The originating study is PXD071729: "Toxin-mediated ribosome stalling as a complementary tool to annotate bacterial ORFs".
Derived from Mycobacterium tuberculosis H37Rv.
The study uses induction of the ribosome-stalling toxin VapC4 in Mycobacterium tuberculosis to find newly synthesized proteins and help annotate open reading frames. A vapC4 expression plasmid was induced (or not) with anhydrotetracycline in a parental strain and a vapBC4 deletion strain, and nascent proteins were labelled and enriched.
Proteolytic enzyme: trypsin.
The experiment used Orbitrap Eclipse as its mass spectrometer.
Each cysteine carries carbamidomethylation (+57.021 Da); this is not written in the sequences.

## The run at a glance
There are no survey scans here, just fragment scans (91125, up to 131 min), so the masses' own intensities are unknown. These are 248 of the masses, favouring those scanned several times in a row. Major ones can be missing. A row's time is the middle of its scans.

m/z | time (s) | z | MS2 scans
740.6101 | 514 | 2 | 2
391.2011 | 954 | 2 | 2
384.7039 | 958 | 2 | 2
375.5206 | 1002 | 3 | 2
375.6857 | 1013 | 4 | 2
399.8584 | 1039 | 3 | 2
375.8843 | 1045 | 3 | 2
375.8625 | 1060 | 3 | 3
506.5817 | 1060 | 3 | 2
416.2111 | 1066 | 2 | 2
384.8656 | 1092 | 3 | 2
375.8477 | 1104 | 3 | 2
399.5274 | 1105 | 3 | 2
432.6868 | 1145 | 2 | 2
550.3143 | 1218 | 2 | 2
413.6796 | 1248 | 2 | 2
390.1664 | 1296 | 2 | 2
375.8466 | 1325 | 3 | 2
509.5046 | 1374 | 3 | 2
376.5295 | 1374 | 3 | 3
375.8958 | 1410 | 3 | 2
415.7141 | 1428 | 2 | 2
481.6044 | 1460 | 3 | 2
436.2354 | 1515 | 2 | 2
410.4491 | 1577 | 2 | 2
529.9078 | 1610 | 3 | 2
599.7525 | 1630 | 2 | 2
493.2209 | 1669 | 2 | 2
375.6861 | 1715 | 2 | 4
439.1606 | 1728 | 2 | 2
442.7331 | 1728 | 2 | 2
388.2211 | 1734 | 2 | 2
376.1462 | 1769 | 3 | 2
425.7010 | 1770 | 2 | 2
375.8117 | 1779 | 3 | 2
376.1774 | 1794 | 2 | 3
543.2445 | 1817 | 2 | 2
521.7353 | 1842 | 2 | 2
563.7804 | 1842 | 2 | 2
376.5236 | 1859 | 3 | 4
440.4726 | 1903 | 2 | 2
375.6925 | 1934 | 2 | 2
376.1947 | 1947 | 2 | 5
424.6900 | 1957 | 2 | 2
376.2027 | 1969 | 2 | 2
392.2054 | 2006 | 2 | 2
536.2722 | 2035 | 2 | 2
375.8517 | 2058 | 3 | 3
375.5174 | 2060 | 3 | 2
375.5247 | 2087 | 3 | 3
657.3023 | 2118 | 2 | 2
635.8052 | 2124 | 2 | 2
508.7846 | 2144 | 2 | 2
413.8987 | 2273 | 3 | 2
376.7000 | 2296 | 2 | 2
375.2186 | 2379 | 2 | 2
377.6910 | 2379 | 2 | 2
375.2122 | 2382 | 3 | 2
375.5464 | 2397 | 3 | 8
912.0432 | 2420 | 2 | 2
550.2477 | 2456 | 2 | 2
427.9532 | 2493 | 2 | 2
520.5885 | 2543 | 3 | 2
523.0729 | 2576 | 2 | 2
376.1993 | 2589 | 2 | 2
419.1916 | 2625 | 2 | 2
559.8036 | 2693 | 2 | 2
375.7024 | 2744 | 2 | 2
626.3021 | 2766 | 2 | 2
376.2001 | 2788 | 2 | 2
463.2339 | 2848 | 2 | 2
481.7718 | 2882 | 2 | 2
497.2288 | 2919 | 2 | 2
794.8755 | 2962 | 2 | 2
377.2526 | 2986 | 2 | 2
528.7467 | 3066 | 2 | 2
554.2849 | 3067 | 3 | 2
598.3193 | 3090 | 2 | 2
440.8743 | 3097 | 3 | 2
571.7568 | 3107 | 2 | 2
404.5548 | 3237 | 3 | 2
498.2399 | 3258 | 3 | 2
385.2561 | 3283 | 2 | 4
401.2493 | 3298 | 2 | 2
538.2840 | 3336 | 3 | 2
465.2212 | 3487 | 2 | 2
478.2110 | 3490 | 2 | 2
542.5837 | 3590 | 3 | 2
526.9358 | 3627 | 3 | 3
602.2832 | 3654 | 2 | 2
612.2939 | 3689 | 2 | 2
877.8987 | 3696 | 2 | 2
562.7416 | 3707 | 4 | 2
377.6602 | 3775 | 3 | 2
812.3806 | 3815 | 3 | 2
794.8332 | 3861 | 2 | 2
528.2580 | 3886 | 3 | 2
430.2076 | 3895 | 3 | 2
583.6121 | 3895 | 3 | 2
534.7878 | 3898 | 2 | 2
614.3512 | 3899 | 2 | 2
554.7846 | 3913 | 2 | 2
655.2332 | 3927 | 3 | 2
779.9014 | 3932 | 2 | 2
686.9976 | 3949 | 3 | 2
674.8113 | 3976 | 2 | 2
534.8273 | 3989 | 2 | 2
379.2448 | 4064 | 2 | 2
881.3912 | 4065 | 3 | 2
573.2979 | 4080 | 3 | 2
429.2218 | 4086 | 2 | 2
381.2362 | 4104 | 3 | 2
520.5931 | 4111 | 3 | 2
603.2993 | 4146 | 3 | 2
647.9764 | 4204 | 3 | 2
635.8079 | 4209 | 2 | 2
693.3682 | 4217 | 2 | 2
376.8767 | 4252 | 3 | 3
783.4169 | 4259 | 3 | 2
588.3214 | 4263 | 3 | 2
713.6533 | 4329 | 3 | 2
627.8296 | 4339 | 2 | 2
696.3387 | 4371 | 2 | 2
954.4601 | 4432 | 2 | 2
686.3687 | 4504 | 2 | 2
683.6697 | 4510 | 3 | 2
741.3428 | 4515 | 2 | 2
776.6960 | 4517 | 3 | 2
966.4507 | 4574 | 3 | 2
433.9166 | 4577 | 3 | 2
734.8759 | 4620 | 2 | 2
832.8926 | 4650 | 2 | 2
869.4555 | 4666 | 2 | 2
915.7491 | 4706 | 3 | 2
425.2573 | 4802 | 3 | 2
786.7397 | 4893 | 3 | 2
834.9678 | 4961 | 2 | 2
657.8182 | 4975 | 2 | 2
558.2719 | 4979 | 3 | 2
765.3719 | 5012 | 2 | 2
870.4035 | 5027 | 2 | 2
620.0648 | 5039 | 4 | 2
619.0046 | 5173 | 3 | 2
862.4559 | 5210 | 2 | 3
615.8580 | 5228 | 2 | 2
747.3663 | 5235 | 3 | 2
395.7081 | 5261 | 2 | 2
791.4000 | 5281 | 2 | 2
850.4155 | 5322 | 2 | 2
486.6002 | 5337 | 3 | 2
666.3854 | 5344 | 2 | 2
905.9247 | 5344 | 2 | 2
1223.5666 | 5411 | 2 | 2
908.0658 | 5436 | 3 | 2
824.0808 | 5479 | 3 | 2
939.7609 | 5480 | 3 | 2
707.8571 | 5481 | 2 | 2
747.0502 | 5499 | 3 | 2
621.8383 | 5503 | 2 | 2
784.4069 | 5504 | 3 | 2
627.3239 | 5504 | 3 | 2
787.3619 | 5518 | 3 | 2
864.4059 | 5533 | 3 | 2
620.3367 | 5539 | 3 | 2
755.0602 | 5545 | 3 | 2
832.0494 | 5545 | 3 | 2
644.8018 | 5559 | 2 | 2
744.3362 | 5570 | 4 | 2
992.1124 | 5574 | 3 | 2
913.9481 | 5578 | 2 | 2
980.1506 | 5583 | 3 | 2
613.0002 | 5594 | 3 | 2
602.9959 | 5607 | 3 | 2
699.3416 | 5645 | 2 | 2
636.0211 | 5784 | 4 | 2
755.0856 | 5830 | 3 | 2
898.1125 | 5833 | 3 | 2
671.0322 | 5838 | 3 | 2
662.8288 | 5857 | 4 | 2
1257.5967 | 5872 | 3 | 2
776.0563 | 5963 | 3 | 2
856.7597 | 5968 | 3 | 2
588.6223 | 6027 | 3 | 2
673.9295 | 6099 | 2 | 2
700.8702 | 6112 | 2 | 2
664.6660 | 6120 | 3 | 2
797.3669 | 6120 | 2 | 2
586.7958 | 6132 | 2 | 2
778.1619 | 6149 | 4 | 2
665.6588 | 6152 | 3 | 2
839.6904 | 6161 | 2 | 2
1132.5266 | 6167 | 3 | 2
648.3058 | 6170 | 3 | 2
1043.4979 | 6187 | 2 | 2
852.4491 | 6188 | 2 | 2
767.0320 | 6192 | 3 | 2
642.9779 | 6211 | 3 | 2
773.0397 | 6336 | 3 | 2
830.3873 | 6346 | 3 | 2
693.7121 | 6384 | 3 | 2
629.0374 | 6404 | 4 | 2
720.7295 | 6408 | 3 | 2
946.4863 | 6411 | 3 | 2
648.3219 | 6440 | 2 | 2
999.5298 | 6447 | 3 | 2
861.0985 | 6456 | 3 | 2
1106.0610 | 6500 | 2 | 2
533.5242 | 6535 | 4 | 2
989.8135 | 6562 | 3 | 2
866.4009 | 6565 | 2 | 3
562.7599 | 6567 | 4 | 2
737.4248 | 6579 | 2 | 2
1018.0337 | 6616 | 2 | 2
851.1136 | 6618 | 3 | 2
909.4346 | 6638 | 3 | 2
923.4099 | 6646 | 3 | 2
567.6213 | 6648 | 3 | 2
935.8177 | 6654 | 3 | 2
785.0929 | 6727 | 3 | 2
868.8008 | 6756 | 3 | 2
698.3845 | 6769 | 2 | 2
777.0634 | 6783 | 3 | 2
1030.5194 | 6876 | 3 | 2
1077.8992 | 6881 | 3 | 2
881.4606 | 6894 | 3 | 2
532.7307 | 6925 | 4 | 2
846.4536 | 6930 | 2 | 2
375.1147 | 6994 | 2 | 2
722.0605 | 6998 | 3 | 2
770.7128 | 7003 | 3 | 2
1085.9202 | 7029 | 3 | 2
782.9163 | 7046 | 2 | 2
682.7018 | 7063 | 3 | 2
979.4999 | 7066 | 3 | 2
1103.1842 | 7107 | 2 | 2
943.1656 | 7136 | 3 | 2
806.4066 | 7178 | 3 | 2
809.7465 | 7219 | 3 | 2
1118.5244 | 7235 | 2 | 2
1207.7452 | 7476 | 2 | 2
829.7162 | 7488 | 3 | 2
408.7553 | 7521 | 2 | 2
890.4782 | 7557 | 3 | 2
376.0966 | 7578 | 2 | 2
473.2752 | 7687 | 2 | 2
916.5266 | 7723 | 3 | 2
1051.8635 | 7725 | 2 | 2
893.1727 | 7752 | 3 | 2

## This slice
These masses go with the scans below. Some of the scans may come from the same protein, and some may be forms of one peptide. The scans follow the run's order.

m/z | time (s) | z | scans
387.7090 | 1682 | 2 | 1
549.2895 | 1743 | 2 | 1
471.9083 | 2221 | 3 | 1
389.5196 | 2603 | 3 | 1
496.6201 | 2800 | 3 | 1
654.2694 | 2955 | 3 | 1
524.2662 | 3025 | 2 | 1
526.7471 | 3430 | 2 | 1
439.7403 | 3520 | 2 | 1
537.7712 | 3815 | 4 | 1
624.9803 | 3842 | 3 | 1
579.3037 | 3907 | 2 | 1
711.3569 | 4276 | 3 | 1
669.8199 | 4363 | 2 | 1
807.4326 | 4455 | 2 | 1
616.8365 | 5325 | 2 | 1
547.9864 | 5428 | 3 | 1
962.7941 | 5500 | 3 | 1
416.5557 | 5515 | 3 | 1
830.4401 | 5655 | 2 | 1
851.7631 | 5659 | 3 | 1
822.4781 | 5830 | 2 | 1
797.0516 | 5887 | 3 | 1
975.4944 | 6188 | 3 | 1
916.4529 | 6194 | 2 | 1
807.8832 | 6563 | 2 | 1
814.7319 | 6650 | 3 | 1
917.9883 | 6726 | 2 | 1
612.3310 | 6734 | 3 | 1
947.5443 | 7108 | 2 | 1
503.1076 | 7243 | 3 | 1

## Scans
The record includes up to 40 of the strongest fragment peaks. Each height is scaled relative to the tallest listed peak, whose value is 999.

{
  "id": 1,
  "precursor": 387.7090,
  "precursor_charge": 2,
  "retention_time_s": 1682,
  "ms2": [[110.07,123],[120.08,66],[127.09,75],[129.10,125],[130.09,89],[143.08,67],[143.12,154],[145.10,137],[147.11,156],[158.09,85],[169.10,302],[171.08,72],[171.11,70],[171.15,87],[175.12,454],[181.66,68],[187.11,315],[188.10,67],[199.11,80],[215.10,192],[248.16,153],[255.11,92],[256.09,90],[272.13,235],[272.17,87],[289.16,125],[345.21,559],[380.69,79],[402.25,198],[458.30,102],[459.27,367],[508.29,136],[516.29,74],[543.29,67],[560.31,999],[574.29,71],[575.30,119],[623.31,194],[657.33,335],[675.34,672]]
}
Proposed peptide: VDTGLNR
Conf.: 99%
Fragment ions: internal GL-CO (143.12), y_1-NH3 (158.09), internal GL (171.11), y_1 (175.12), a_2 (187.11), b_2 (215.10), y_2-NH3 (272.13), y_2 (289.16), y_3 (402.25), y_4 (459.27), y_5-NH3 (543.29), y_5 (560.31), y_6-H2O (657.33), y_6 (675.34)

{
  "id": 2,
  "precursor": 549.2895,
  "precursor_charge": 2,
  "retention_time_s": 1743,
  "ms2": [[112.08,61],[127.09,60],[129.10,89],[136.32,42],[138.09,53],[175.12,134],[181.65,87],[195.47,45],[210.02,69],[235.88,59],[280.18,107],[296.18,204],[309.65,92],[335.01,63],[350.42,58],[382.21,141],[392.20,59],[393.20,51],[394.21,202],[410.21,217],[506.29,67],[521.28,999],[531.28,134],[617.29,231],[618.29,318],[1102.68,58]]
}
Proposed peptide: unassigned

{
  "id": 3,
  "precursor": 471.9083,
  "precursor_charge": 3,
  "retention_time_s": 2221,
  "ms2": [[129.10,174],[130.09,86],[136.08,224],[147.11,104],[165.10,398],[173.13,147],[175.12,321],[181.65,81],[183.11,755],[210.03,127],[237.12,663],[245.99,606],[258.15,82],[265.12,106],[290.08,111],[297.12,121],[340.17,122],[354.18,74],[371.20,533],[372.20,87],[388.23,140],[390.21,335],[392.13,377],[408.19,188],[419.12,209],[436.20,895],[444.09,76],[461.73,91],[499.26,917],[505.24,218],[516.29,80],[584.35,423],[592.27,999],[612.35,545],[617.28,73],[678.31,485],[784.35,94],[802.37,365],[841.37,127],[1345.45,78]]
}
Proposed peptide: no confident match

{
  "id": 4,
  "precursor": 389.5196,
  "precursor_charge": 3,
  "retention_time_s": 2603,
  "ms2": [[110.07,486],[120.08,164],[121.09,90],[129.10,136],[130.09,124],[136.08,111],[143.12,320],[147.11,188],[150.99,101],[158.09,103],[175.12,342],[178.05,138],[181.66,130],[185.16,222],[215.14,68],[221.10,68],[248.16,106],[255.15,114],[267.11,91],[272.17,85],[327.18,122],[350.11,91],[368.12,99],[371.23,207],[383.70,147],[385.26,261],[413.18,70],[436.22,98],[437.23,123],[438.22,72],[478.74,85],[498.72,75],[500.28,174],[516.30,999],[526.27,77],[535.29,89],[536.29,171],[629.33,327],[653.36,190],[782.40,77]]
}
Proposed peptide: GLDDHEDLPR
Conf.: 99%
Fragment ions: imm H (110.07), a_2 (143.12), y_1-NH3 (158.09), y_1 (175.12), y_2-NH3 (255.15), y_2 (272.17), internal DDH (368.12), y_6²⁺ (383.70), y_3 (385.26), y_8²⁺ (498.72), y_4 (500.28), y_5 (629.33)

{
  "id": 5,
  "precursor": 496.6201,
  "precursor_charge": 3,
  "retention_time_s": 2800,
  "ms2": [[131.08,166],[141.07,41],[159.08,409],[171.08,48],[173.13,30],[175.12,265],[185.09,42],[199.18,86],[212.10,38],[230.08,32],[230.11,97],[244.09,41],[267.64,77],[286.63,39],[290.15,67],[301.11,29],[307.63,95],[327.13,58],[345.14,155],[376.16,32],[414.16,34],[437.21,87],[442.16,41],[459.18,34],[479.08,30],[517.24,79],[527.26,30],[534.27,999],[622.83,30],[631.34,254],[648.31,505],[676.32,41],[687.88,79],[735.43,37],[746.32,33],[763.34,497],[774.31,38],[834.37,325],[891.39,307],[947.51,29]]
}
Proposed peptide: LITGRPDNPHLVR
Conf.: 90%
Fragment ions: y_1 (175.12), a_2 (199.18), y_11-NH3²⁺ (622.83), y_11²⁺ (631.34), y_12²⁺ (687.88), y_6 (735.43), y_8 (947.51)
Probably mixed in: TGADNPFDR, 2+, precursor 496.72. Ions: b_2 (159.08), b_3 (230.11), y_2 (290.15), b_4 (345.14), y_3 (437.21), b_5 (459.18), y_4 (534.27), y_5 (648.31), y_6 (763.34), y_7 (834.37), y_8 (891.39)

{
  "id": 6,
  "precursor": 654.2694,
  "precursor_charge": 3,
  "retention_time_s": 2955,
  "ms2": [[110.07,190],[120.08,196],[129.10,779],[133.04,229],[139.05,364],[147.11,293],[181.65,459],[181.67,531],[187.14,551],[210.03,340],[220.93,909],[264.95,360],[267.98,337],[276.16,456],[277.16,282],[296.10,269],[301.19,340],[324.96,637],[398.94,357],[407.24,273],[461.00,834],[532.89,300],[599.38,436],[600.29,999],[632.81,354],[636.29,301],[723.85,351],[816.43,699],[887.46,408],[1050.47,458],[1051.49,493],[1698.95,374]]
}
Proposed peptide: none found

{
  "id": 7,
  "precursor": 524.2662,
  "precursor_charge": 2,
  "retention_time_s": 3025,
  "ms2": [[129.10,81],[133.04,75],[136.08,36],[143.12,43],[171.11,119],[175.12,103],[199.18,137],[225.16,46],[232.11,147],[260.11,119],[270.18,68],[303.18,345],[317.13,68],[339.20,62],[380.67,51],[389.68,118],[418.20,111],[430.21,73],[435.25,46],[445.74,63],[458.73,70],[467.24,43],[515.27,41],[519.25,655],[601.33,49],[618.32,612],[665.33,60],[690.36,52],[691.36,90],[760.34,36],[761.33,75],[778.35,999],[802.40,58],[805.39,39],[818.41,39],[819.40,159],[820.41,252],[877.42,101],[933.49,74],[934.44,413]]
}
Proposed peptide: LGVCVTDAGR
Conf.: 99%
Fragment ions: imm C(cam) (133.04), a_2 (143.12), b_2 (171.11), y_1 (175.12), internal VC-CO (232.11), internal VC (260.11), b_3 (270.18), y_3 (303.18), internal GVC (317.13), y_7-H2O²⁺ (380.67), y_7²⁺ (389.68), y_4 (418.20), b_4 (430.21), y_5 (519.25), y_6 (618.32), y_7-H2O (760.34), y_7-NH3 (761.33), y_7 (778.35), y_8 (877.42), y_9 (934.44)

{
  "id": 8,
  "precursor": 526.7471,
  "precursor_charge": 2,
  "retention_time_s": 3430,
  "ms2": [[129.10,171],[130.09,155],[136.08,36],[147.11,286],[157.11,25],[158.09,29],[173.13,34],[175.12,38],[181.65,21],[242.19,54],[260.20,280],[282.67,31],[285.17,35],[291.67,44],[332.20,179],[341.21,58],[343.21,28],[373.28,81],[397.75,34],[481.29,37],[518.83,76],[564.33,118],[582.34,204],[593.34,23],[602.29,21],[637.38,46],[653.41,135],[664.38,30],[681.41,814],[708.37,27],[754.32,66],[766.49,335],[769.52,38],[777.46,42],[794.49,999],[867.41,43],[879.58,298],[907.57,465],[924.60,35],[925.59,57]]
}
Proposed peptide: NALSTEMMR
Conf.: 90%
Fragment ions: y_1-H2O (157.11), a_2 (158.09), y_1 (175.12), y_6 (754.32), y_7 (867.41)
Probably mixed in: RQPVTVLLK, 2+, precursor 527.34. Ions: y_1 (147.11), y_2 (260.20), b_2 (285.17), y_3 (373.28), b_4 (481.29), b_5 (582.34), b_6 (681.41), y_7 (769.52), b_7 (794.49), b_8 (907.57)

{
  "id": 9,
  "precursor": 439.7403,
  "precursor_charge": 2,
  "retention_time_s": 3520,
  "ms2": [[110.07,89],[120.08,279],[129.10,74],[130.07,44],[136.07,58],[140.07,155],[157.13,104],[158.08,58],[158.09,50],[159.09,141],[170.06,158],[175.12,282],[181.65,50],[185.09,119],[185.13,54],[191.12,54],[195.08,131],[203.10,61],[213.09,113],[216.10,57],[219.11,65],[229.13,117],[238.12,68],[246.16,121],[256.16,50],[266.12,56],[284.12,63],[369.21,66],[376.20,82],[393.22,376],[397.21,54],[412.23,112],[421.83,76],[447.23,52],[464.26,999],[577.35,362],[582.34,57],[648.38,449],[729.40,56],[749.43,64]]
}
Proposed peptide: ETALAFAR
Conf.: 99%
Fragment ions: imm F (120.08), internal AL-CO (157.13), y_1-NH3 (158.09), y_1 (175.12), internal AL (185.13), internal AF-CO (191.12), a_2 (203.10), b_2-H2O (213.09), internal AF (219.11), y_2-NH3 (229.13), y_2 (246.16), internal ALA (256.16), b_3-H2O (284.12), y_3-NH3 (376.20), y_3 (393.22), b_4-H2O (397.21), y_4-NH3 (447.23), y_4 (464.26), y_5 (577.35), y_6 (648.38), y_7 (749.43)

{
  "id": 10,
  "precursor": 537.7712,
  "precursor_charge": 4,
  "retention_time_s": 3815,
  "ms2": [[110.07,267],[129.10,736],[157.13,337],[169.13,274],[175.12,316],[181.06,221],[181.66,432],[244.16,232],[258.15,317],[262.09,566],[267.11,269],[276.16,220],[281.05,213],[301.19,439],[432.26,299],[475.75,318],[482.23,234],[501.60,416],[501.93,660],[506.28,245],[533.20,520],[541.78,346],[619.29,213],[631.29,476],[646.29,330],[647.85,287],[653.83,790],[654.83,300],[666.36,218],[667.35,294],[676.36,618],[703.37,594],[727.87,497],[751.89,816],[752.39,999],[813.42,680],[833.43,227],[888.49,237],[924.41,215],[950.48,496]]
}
Proposed peptide: NM(ox)VGDIPVDQIHHSETLAR
Conf.: 90%
Fragment ions: imm H (110.07), y_1 (175.12), b_2 (262.09), y_8²⁺ (475.75), y_13³⁺ (501.60), y_13³⁺ isotope (501.93), b_5 (533.20), b_6 (646.29), y_11²⁺ (653.83), y_6 (676.36), y_12²⁺ (703.37), y_13²⁺ (751.89), y_13²⁺ isotope (752.39), y_7 (813.42), y_8 (950.48)

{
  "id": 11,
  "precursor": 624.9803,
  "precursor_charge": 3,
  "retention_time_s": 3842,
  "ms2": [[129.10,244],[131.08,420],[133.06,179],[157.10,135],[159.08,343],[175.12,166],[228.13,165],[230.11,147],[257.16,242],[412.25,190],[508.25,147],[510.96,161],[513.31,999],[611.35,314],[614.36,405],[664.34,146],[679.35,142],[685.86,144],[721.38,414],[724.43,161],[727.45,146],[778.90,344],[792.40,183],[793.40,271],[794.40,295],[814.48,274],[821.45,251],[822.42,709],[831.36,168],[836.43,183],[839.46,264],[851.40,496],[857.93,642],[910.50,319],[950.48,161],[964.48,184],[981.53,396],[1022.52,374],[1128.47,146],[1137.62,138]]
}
Proposed peptide: SAASDAGRDPMSITPAAVR
Conf.: 99%
Fragment ions: a_2 (131.08), b_2 (159.08), y_1 (175.12), b_3 (230.11), y_5²⁺ (257.16), y_5 (513.31), y_6 (614.36), y_13²⁺ (685.86), y_14²⁺ (721.38), y_7 (727.45), y_15²⁺ (778.90), y_8 (814.48), y_16²⁺ (822.42), b_9 (831.36), y_17²⁺ (857.93), b_12-H2O (1128.47)

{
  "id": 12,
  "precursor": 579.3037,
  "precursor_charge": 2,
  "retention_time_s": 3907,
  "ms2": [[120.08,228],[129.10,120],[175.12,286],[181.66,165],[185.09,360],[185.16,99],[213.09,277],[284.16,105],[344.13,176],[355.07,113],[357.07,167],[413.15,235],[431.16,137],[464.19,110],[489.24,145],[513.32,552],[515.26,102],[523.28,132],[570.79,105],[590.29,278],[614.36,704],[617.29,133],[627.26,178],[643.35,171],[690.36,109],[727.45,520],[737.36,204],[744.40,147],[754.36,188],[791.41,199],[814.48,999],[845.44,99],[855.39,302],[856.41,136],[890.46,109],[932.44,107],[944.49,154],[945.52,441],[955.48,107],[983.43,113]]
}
Relative to scan 11, this peptide measures about 715.33 Da lighter. Recurring here: scan 11's y_1, y_5, y_6, y_7 and y_8.
Proposed peptide: DPMSITPAAVR
Conf.: 99%
Fragment ions: y_1 (175.12), a_2 (185.09), b_2 (213.09), b_3 (344.13), b_4-H2O (413.15), b_4 (431.16), y_5 (513.32), precursor-NH3²⁺ (570.79), y_6 (614.36), y_7 (727.45), y_8 (814.48), y_9 (945.52)

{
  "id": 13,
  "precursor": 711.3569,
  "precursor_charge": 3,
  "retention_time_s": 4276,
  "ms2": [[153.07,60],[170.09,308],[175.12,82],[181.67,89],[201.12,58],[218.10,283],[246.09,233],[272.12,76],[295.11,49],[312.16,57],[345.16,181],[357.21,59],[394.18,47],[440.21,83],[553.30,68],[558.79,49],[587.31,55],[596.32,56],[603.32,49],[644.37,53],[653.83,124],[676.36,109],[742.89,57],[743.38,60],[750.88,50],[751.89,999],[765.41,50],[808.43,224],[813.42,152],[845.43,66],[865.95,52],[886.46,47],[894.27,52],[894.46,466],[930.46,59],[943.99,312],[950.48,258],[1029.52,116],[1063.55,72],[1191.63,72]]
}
Compared with scan 10, this peptide measures about 16.01 Da lighter. The peaks in common include that scan's y_1, y_6, y_7, y_8, y_11²⁺ and y_13²⁺.
Proposed peptide: NMVGDIPVDQIHHSETLAR
Conf.: 99%
Fragment ions: y_1 (175.12), a_2 (218.10), b_2 (246.09), internal VGD (272.12), internal PVD (312.16), b_3 (345.16), internal PVDQ (440.21), internal PVDQI (553.30), y_10-H2O²⁺ (587.31), y_10²⁺ (596.32), y_11²⁺ (653.83), y_6 (676.36), y_13-H2O²⁺ (742.89), y_13-NH3²⁺ (743.38), y_13²⁺ (751.89), y_14²⁺ (808.43), y_7 (813.42), y_15²⁺ (865.95), y_16²⁺ (894.46), y_17²⁺ (943.99), y_8 (950.48), y_10 (1191.63)

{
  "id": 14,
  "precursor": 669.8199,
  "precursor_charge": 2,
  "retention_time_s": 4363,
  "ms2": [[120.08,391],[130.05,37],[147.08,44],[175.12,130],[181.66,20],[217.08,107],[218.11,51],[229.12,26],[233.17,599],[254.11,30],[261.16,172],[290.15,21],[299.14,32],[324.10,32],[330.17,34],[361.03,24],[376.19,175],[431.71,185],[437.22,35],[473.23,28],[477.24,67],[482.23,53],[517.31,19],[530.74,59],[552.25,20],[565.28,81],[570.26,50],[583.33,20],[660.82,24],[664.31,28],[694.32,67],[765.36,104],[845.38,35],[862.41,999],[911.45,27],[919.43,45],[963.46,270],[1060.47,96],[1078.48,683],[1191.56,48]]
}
Proposed peptide: FLDTPAEQFDR
Conf.: 99%
Fragment ions: imm F (120.08), y_1 (175.12), internal DT (217.08), internal LD (229.12), a_2 (233.17), b_2 (261.16), y_2 (290.15), internal LDT (330.17), b_3 (376.19), y_7²⁺ (431.71), y_3 (437.22), y_8-H2O²⁺ (473.23), b_4 (477.24), y_8²⁺ (482.23), y_9-H2O²⁺ (530.74), y_4 (565.28), precursor-H2O²⁺ (660.82), y_5 (694.32), y_6 (765.36), y_7-NH3 (845.38), y_7 (862.41), y_8 (963.46), y_9-H2O (1060.47), y_9 (1078.48), y_10 (1191.56)

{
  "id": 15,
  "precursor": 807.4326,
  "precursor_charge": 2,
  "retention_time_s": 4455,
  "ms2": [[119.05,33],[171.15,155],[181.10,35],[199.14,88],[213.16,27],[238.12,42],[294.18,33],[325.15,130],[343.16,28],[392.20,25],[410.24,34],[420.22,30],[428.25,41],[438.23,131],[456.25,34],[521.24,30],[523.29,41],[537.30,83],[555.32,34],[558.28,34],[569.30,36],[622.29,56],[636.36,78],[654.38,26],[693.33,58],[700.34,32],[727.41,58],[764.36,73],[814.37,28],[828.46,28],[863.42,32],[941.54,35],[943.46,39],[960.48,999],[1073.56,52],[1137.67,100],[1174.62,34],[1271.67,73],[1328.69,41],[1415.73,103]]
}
Proposed peptide: VVSGPTIPVAATEMNK
Conf.: 99%
Fragment ions: a_2 (171.15), b_2 (199.14), internal SGPT (343.16), y_3 (392.20), y_4 (521.24), b_6-H2O (523.29), internal PVAATE (569.30), y_5 (622.29), b_7-H2O (636.36), b_7 (654.38), y_6 (693.33), y_7 (764.36), y_8 (863.42), y_9-NH3 (943.46), y_9 (960.48), y_10 (1073.56), y_11 (1174.62), y_12 (1271.67), y_13 (1328.69), y_14 (1415.73)

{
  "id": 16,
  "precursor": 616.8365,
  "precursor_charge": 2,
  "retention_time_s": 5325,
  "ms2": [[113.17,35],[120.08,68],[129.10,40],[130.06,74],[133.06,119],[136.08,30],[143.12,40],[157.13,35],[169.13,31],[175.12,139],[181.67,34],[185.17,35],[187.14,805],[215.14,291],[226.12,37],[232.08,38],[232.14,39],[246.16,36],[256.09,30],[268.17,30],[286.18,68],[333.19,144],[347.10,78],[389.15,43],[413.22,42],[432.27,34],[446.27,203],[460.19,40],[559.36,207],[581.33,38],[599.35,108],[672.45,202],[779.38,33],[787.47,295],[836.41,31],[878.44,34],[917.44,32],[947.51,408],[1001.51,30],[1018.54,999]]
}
Proposed peptide: TLACDLLLTGR
Conf.: 99%
Fragment ions: y_1 (175.12), a_2 (187.14), b_2 (215.14), internal AC (232.08), y_2 (232.14), b_3-H2O (268.17), b_3 (286.18), y_3 (333.19), internal ACD (347.10), internal CDL (389.15), y_4 (446.27), internal LACD (460.19), y_5 (559.36), y_6 (672.45), y_7 (787.47), y_8 (947.51), y_9 (1018.54)

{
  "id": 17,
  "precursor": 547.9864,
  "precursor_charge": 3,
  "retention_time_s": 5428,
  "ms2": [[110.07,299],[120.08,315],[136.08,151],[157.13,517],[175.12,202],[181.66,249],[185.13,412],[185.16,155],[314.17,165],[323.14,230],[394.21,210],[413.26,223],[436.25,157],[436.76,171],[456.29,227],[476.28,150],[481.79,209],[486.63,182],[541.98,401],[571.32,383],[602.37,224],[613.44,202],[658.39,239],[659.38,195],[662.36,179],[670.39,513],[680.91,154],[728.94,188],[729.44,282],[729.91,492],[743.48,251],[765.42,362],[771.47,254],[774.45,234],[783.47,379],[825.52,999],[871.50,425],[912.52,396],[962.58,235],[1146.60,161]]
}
Proposed peptide: QGPGVLQHPDLVILR
Conf.: 90%
Fragment ions: imm H (110.07), y_1 (175.12), b_4-NH3 (323.14), y_7²⁺ (413.26), y_8²⁺ (481.79), precursor-H2O³⁺ (541.98), y_10²⁺ (602.37), y_5 (613.44), b_7-H2O (662.36), y_13²⁺ (728.94), y_13²⁺ isotope (729.44), y_7 (825.52), y_8 (962.58)
Probably mixed in: ALEIVDALPR, 2+, precursor 548.82. Ions: b_2 (185.13), b_3 (314.17), y_4 (456.29), y_5 (571.32), y_6 (670.39), y_7 (783.47), y_8 (912.52)

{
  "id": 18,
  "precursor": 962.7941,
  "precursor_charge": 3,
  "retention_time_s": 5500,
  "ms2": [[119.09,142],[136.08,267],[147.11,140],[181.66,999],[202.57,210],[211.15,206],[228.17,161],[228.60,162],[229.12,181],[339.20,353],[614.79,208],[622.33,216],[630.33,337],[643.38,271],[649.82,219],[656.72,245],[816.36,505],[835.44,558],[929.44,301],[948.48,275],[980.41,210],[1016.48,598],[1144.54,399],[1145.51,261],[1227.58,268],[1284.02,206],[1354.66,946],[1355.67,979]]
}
Proposed peptide: GTGGHIVNVSSM(ox)AAYAPLQSLSAYCTSK
Conf.: 90%
Fragment ions: imm Y (136.08), y_1 (147.11), internal PL (211.15), internal PLQ (339.20), b_7 (622.33), b_14²⁺ (649.82), y_7 (816.36), b_9 (835.44), y_8 (929.44), y_9 (1016.48), y_10 (1144.54), b_13 (1227.58), y_12 (1354.66), y_12 isotope (1355.67)

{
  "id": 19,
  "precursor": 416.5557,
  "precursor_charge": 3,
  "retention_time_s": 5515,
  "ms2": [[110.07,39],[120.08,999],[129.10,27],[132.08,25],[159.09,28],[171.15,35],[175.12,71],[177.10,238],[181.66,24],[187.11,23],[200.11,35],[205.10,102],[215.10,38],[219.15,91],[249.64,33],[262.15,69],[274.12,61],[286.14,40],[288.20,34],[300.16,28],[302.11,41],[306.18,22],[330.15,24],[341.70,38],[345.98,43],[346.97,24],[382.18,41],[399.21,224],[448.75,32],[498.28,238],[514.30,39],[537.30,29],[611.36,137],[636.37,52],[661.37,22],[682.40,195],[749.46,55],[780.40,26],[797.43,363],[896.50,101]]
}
Proposed peptide: FGFVDALVHSR
Conf.: 99%
Fragment ions: imm H (110.07), imm F (120.08), y_1 (175.12), a_2 (177.10), internal VD-CO (187.11), y_3²⁺ (200.11), b_2 (205.10), internal VD (215.10), y_4²⁺ (249.64), y_2 (262.15), internal VDA (286.14), internal DAL (300.16), y_5²⁺ (306.18), y_6²⁺ (341.70), y_3-NH3 (382.18), y_3 (399.21), y_8²⁺ (448.75), y_4 (498.28), y_5 (611.36), y_6 (682.40), y_7-NH3 (780.40), y_7 (797.43), y_8 (896.50)

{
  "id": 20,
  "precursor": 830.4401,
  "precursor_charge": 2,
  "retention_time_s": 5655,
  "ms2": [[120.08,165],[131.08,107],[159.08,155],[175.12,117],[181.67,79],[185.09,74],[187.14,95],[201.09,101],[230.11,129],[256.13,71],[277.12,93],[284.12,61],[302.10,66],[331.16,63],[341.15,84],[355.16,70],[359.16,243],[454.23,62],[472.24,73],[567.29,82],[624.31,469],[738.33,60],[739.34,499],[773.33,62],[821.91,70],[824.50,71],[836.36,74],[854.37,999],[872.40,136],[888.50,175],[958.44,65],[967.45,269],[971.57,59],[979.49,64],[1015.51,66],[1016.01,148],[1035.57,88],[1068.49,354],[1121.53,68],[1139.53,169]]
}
Proposed peptide: NGVGPAQFPAM(ox)LTALR at M+1
Conf.: 35%
Fragment ions: imm F (120.08), y_1 (175.12), b_7 (624.31), y_8-CH4SO (824.50), y_8 (888.50), y_9-CH4SO (971.57), y_9 (1035.57), b_11-H2O (1068.49)

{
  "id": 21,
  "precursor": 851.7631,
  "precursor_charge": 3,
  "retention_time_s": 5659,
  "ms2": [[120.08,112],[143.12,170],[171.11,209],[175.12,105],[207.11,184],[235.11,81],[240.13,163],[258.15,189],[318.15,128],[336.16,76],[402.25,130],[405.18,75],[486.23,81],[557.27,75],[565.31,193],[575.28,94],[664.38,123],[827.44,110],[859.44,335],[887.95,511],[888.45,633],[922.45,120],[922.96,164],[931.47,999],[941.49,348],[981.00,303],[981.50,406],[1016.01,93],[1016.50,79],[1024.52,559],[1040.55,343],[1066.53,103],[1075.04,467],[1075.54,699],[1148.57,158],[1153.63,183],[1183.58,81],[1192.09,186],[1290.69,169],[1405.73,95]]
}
Proposed peptide: VASFTSVSGPSQDHLVNYVYGGLR
Conf.: 99%
Fragment ions: imm F (120.08), a_2 (143.12), b_2 (171.11), y_1 (175.12), internal SF-CO (207.11), internal SF (235.11), b_3-H2O (240.13), b_3 (258.15), internal SFT-H2O (318.15), internal SFT (336.16), y_4 (402.25), y_5 (565.31), b_6-H2O (575.28), y_6 (664.38), y_7 (827.44), y_15²⁺ (859.44), y_16²⁺ (887.95), y_16²⁺ isotope (888.45), y_17-H2O²⁺ (922.45), y_17-NH3²⁺ (922.96), y_17²⁺ (931.47), y_8 (941.49), y_18²⁺ (981.00), y_18²⁺ isotope (981.50), y_19-NH3²⁺ (1016.01), y_19²⁺ (1024.52), y_9 (1040.55), y_20-NH3²⁺ (1066.53), y_20²⁺ (1075.04), y_20²⁺ isotope (1075.54), y_10 (1153.63), y_22-NH3²⁺ (1183.58), y_22²⁺ (1192.09), y_11 (1290.69), y_12 (1405.73)

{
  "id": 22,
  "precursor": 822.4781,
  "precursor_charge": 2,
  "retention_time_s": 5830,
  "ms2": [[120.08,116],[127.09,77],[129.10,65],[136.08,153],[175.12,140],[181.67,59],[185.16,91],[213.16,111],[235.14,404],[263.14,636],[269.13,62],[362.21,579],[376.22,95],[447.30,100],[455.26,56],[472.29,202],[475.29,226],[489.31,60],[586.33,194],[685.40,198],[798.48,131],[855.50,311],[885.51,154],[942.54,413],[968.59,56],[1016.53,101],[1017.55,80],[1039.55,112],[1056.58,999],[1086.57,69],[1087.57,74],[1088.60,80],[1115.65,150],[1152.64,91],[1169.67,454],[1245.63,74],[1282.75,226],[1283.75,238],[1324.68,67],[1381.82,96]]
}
Proposed peptide: YVVLINGSLVNPSLR
Conf.: 99%
Fragment ions: imm Y (136.08), y_1 (175.12), internal VL-CO (185.16), internal VL (213.16), a_2 (235.14), b_2 (263.14), b_3 (362.21), a_4 (447.30), y_4-NH3 (455.26), y_4 (472.29), b_4 (475.29), y_5 (586.33), y_6 (685.40), y_7 (798.48), y_8 (885.51), y_9 (942.54), y_10-NH3 (1039.55), y_10 (1056.58), y_11-NH3 (1152.64), y_11 (1169.67), y_12 (1282.75), y_12 isotope (1283.75), y_13 (1381.82)

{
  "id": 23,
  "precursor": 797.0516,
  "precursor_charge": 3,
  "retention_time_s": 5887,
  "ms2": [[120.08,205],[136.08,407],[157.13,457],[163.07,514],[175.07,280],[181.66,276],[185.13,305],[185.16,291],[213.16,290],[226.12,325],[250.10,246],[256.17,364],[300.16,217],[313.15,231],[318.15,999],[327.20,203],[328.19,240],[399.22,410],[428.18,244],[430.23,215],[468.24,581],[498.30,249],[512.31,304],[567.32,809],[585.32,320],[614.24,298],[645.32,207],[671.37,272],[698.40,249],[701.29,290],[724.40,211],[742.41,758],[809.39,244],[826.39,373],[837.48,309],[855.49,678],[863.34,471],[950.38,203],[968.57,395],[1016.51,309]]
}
Proposed peptide: ITGSALQALLVDQESPQSDGESSG
Conf.: 90%
Fragment ions: y_2 (163.07), y_3 (250.10), internal SPQ (313.15), internal LVD (328.19), internal PQSD (428.18), b_5 (430.23), internal PQSDGE (614.24), b_7 (671.37), b_8-H2O (724.40), b_8 (742.41), b_9-H2O (837.48), b_9 (855.49), y_9 (863.34), b_10 (968.57)

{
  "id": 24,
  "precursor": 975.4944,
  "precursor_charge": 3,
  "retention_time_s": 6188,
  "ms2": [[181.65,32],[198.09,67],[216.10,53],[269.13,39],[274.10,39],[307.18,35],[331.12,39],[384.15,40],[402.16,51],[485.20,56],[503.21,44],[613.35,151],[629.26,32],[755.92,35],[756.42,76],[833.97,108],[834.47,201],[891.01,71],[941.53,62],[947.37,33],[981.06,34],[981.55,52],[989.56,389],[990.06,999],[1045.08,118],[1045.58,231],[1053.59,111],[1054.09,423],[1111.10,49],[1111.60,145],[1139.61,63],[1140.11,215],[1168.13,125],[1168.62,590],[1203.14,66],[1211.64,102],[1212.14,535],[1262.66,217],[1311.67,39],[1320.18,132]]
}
Proposed peptide: AGSADTSGGDQPTLGVASLEVAVLDANRPR
Conf.: 90%
Fragment ions: b_3-H2O (198.09), b_3 (216.10), b_4-H2O (269.13), internal SAD (274.10), y_5²⁺ (307.18), internal GSAD (331.12), b_5-H2O (384.15), b_5 (402.16), b_6-H2O (485.20), b_6 (503.21), y_5 (613.35), b_8-H2O (629.26), y_14²⁺ (755.92), y_16²⁺ (833.97), y_16²⁺ isotope (834.47), b_11 (947.37), y_19²⁺ (989.56), y_20-NH3²⁺ (1045.08), y_20-NH3²⁺ isotope (1045.58), y_20²⁺ (1053.59), y_21²⁺ (1111.10), y_22²⁺ (1139.61), y_23²⁺ (1168.13), y_24-NH3²⁺ (1203.14), y_24²⁺ (1211.64)

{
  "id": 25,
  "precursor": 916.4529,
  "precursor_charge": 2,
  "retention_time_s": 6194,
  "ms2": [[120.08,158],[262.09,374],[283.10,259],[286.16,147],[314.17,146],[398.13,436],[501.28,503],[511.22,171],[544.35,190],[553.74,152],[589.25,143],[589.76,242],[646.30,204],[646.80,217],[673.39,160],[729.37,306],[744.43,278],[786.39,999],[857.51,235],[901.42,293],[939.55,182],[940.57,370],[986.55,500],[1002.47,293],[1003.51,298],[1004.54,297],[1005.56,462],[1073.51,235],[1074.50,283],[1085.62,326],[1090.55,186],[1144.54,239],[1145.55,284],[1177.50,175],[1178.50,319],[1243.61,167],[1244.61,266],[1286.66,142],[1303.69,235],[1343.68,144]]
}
Proposed peptide: EGNEPYGVEWTKPVAR
Conf.: 60%
Fragment ions: b_3-H2O (283.10), y_7 (857.51), y_8 (986.55), y_9 (1085.62)
Probably mixed in: NM(ox)ITGAAQMDGAILVVAATDGPMPQTR, 3+, precursor 915.78. Ions: b_2 (262.09), y_4 (501.28), y_6 (729.37), y_7 (786.39), y_8 (901.42), y_9 (1002.47), y_10 (1073.51), y_11 (1144.54), b_12 (1177.50), y_12 (1243.61)

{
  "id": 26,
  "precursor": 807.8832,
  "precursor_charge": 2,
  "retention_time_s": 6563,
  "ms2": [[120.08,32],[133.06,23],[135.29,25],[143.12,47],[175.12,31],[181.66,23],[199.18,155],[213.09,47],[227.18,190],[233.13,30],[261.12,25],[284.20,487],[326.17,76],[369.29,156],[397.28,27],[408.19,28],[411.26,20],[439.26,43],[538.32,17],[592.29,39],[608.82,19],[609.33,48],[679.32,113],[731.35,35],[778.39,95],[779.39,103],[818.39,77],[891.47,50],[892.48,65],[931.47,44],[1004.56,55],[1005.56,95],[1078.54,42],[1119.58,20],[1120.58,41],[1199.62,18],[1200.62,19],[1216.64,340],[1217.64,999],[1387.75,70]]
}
Proposed peptide: (ac)-SFPYFISPEQAMR
Conf.: 90%
Fragment ions: imm F (120.08), y_1 (175.12), y_6 (731.35), y_7 (818.39), y_8 (931.47), y_9 (1078.54)
Probably mixed in: ILGIPDLLVSGTCVR, 2+, precursor 806.96. Ions: b_2 (227.18), b_3 (284.20), b_4 (397.28), y_5 (592.29), y_6 (679.32), y_7 (778.39), y_8 (891.47), y_9 (1004.56), y_10 (1119.58), y_11 (1216.64)

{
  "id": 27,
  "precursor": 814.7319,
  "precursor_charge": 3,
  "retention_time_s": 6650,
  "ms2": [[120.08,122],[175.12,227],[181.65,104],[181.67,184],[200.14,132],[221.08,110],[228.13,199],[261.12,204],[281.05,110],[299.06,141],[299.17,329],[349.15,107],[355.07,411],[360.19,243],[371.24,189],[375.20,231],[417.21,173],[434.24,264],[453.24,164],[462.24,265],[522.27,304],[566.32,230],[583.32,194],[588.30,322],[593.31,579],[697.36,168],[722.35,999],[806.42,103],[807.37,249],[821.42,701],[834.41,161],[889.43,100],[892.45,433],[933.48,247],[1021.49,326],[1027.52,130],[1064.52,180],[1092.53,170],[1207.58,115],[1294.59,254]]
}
Proposed peptide: GGIAYPYVLDVSDAEAVEAFAER
Conf.: 99%
Fragment ions: imm F (120.08), y_1 (175.12), a_3 (200.14), b_3 (228.13), internal YP (261.12), b_4 (299.17), internal PYV (360.19), y_3 (375.20), a_5 (434.24), b_5 (462.24), y_4 (522.27), internal PYVLD (588.30), y_5 (593.31), b_7 (722.35), b_8 (821.42), y_8 (892.45), y_9 (1021.49), y_10 (1092.53), y_11 (1207.58), y_12 (1294.59)

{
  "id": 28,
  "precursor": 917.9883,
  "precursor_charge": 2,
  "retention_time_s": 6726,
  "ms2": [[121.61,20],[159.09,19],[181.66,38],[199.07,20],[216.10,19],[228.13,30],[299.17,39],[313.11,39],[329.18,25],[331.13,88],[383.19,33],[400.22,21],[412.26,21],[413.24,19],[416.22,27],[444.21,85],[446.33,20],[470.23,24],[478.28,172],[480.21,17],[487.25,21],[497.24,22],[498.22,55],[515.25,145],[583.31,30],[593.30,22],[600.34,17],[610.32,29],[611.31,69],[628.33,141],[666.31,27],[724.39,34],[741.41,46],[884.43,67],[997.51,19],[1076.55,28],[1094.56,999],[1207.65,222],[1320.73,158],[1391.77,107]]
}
Proposed peptide: DTNLALLPIGYADGVFR
Conf.: 99%
Fragment ions: b_2-H2O (199.07), internal TN (216.10), internal NL (228.13), internal NLA (299.17), b_3-H2O (313.11), internal TNL (329.18), b_3 (331.13), internal TNLA (400.22), internal NLAL (412.26), a_4 (416.22), b_4 (444.21), y_4 (478.28), a_5 (487.25), b_5-H2O (497.24), b_5-NH3 (498.22), b_5 (515.25), a_6 (600.34), b_6-H2O (610.32), b_6-NH3 (611.31), b_6 (628.33), b_7-NH3 (724.39), b_7 (741.41), y_8 (884.43), y_9 (997.51), y_10-H2O (1076.55), y_10 (1094.56), y_11 (1207.65), y_12 (1320.73), y_13 (1391.77)

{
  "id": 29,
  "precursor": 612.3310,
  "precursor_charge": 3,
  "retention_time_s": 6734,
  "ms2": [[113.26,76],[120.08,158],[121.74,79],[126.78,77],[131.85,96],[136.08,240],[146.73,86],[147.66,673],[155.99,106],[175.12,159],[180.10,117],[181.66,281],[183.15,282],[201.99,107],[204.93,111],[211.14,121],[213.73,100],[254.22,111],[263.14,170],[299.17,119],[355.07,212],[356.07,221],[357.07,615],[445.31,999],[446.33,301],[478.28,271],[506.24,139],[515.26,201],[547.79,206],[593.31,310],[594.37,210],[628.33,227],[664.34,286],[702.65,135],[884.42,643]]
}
Same neutral mass as scan 28, at another charge and at about the same time. The peaks in common include scan 28's b_5, b_6, y_4 and y_8.
Proposed peptide: DTNLALLPIGYADGVFR
Conf.: 99%
Fragment ions: imm F (120.08), imm Y (136.08), y_1 (175.12), internal NLA (299.17), y_4 (478.28), b_5 (515.26), y_10²⁺ (547.79), y_5 (593.31), b_6 (628.33), y_6 (664.34), y_8 (884.42)

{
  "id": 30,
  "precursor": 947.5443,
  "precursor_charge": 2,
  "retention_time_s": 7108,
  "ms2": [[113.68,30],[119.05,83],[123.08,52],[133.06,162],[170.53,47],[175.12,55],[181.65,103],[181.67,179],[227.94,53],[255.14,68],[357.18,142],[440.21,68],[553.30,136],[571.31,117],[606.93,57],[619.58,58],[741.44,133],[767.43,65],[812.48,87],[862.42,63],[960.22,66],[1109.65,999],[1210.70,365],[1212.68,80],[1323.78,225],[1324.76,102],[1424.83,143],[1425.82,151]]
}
Proposed peptide: DALGLTLTPSLAPWVALR
Conf.: 90%
Fragment ions: y_1 (175.12), b_4 (357.18), b_6-H2O (553.30), b_6 (571.31), y_6 (741.44), b_8-H2O (767.43), y_7 (812.48), y_10 (1109.65), y_11 (1210.70), y_12 (1323.78), y_13 (1424.83)

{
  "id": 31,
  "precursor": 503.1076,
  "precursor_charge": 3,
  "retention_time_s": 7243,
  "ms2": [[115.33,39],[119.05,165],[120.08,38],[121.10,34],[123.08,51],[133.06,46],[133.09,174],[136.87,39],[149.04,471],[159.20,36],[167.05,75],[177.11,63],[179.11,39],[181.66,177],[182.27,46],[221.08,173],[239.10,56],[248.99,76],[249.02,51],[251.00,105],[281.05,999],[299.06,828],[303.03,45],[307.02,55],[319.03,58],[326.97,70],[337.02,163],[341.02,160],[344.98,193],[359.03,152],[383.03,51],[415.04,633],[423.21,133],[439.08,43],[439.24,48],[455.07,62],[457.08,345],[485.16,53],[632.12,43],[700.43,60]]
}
Proposed peptide: not identified

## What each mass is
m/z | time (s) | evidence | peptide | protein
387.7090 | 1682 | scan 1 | VDTGLNR | alr
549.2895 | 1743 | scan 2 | unknown | -
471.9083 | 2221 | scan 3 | unknown | -
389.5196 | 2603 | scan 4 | GLDDHEDLPR | Rv2915c
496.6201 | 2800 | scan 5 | LITGRPDNPHLVR | eccB5
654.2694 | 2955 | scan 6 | unknown | -
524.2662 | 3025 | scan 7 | LGVCVTDAGR | Rv2951c (or a close relative)
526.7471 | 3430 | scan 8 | NALSTEMMR | echA19
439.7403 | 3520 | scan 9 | ETALAFAR | ephD
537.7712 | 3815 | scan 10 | NM(ox)VGDIPVDQIHHSETLAR | ephD
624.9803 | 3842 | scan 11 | SAASDAGRDPMSITPAAVR | Rv2951c (or a close relative)
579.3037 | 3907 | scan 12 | DPMSITPAAVR | Rv2951c (or a close relative)
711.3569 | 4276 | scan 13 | NMVGDIPVDQIHHSETLAR | ephD
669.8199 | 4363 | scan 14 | FLDTPAEQFDR | ephD
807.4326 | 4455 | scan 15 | VVSGPTIPVAATEMNK | eccB5
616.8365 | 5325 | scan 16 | TLACDLLLTGR | echA19
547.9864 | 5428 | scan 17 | QGPGVLQHPDLVILR | Rv2915c
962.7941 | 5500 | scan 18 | GTGGHIVNVSSM(ox)AAYAPLQSLSAYCTSK | ephD
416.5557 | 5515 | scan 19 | FGFVDALVHSR | Rv2951c (or a close relative)
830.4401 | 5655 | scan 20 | NGVGPAQFPAM(ox)LTALR at M+1 (only a guess) | alr, if the peptide is right
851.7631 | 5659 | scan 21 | VASFTSVSGPSQDHLVNYVYGGLR | ephD
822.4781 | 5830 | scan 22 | YVVLINGSLVNPSLR | Rv2951c (or a close relative)
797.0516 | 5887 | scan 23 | ITGSALQALLVDQESPQSDGESSG | prcA
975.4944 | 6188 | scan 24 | AGSADTSGGDQPTLGVASLEVAVLDANRPR | prcA
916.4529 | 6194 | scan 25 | EGNEPYGVEWTKPVAR (uncertain) | Rv2951c (or a close relative), if the peptide is right
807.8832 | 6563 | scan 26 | (ac)-SFPYFISPEQAMR | prcA
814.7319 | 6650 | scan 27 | GGIAYPYVLDVSDAEAVEAFAER | ephD
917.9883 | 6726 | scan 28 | DTNLALLPIGYADGVFR | alr
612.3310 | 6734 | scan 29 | DTNLALLPIGYADGVFR | alr
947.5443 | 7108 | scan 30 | DALGLTLTPSLAPWVALR | eccB5
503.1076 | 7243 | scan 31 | unknown | -

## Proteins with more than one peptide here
- Scans 1, 28 and 29: 2 peptides of Alanine racemase (alr, P9WQA9). These scans cover residues 134-140 and 280-296 of its 384 residues. Scan 20 may belong here too.
- Scans 4 and 17: 2 peptides of Uncharacterized protein Rv2915c (Rv2915c, P9WL23). These scans cover residues 105-114 and 350-364 of its 370 residues.
- Scans 5, 15 and 30: 3 peptides of ESX-5 secretion system ATPase EccB5 (eccB5, P9WNQ9). These scans cover residues 115-127, 379-394 and 456-473 of its 506 residues.
- Scans 7, 11, 12, 19 and 22: 5 peptides of Phthiodiolone/phenolphthiodiolone dimycocerosates ketoreductase (Rv2951c, P9WIB7). These scans cover residues 6-16, 91-100, 231-249 and 348-362 of its 381 residues. Each could also come from a close relative. Scan 25 may belong here too.
- Scans 8 and 16: 2 peptides of Enoyl-CoA hydratase EchA19 (echA19, O53561). These scans cover residues 30-38 and 162-172 of its 266 residues.
- Scans 9, 10, 13, 14, 18, 21 and 27: 6 peptides of Probable oxidoreductase EphD (ephD, P9WGS3). These scans cover residues 125-148, 194-212, 339-346, 372-394, 417-427 and 451-478 of its 592 residues.
- Scans 23, 24 and 26: 3 peptides of Proteasome subunit alpha (prcA, P9WHU1). These scans cover residues 2-14, 190-219 and 225-248 of its 248 residues.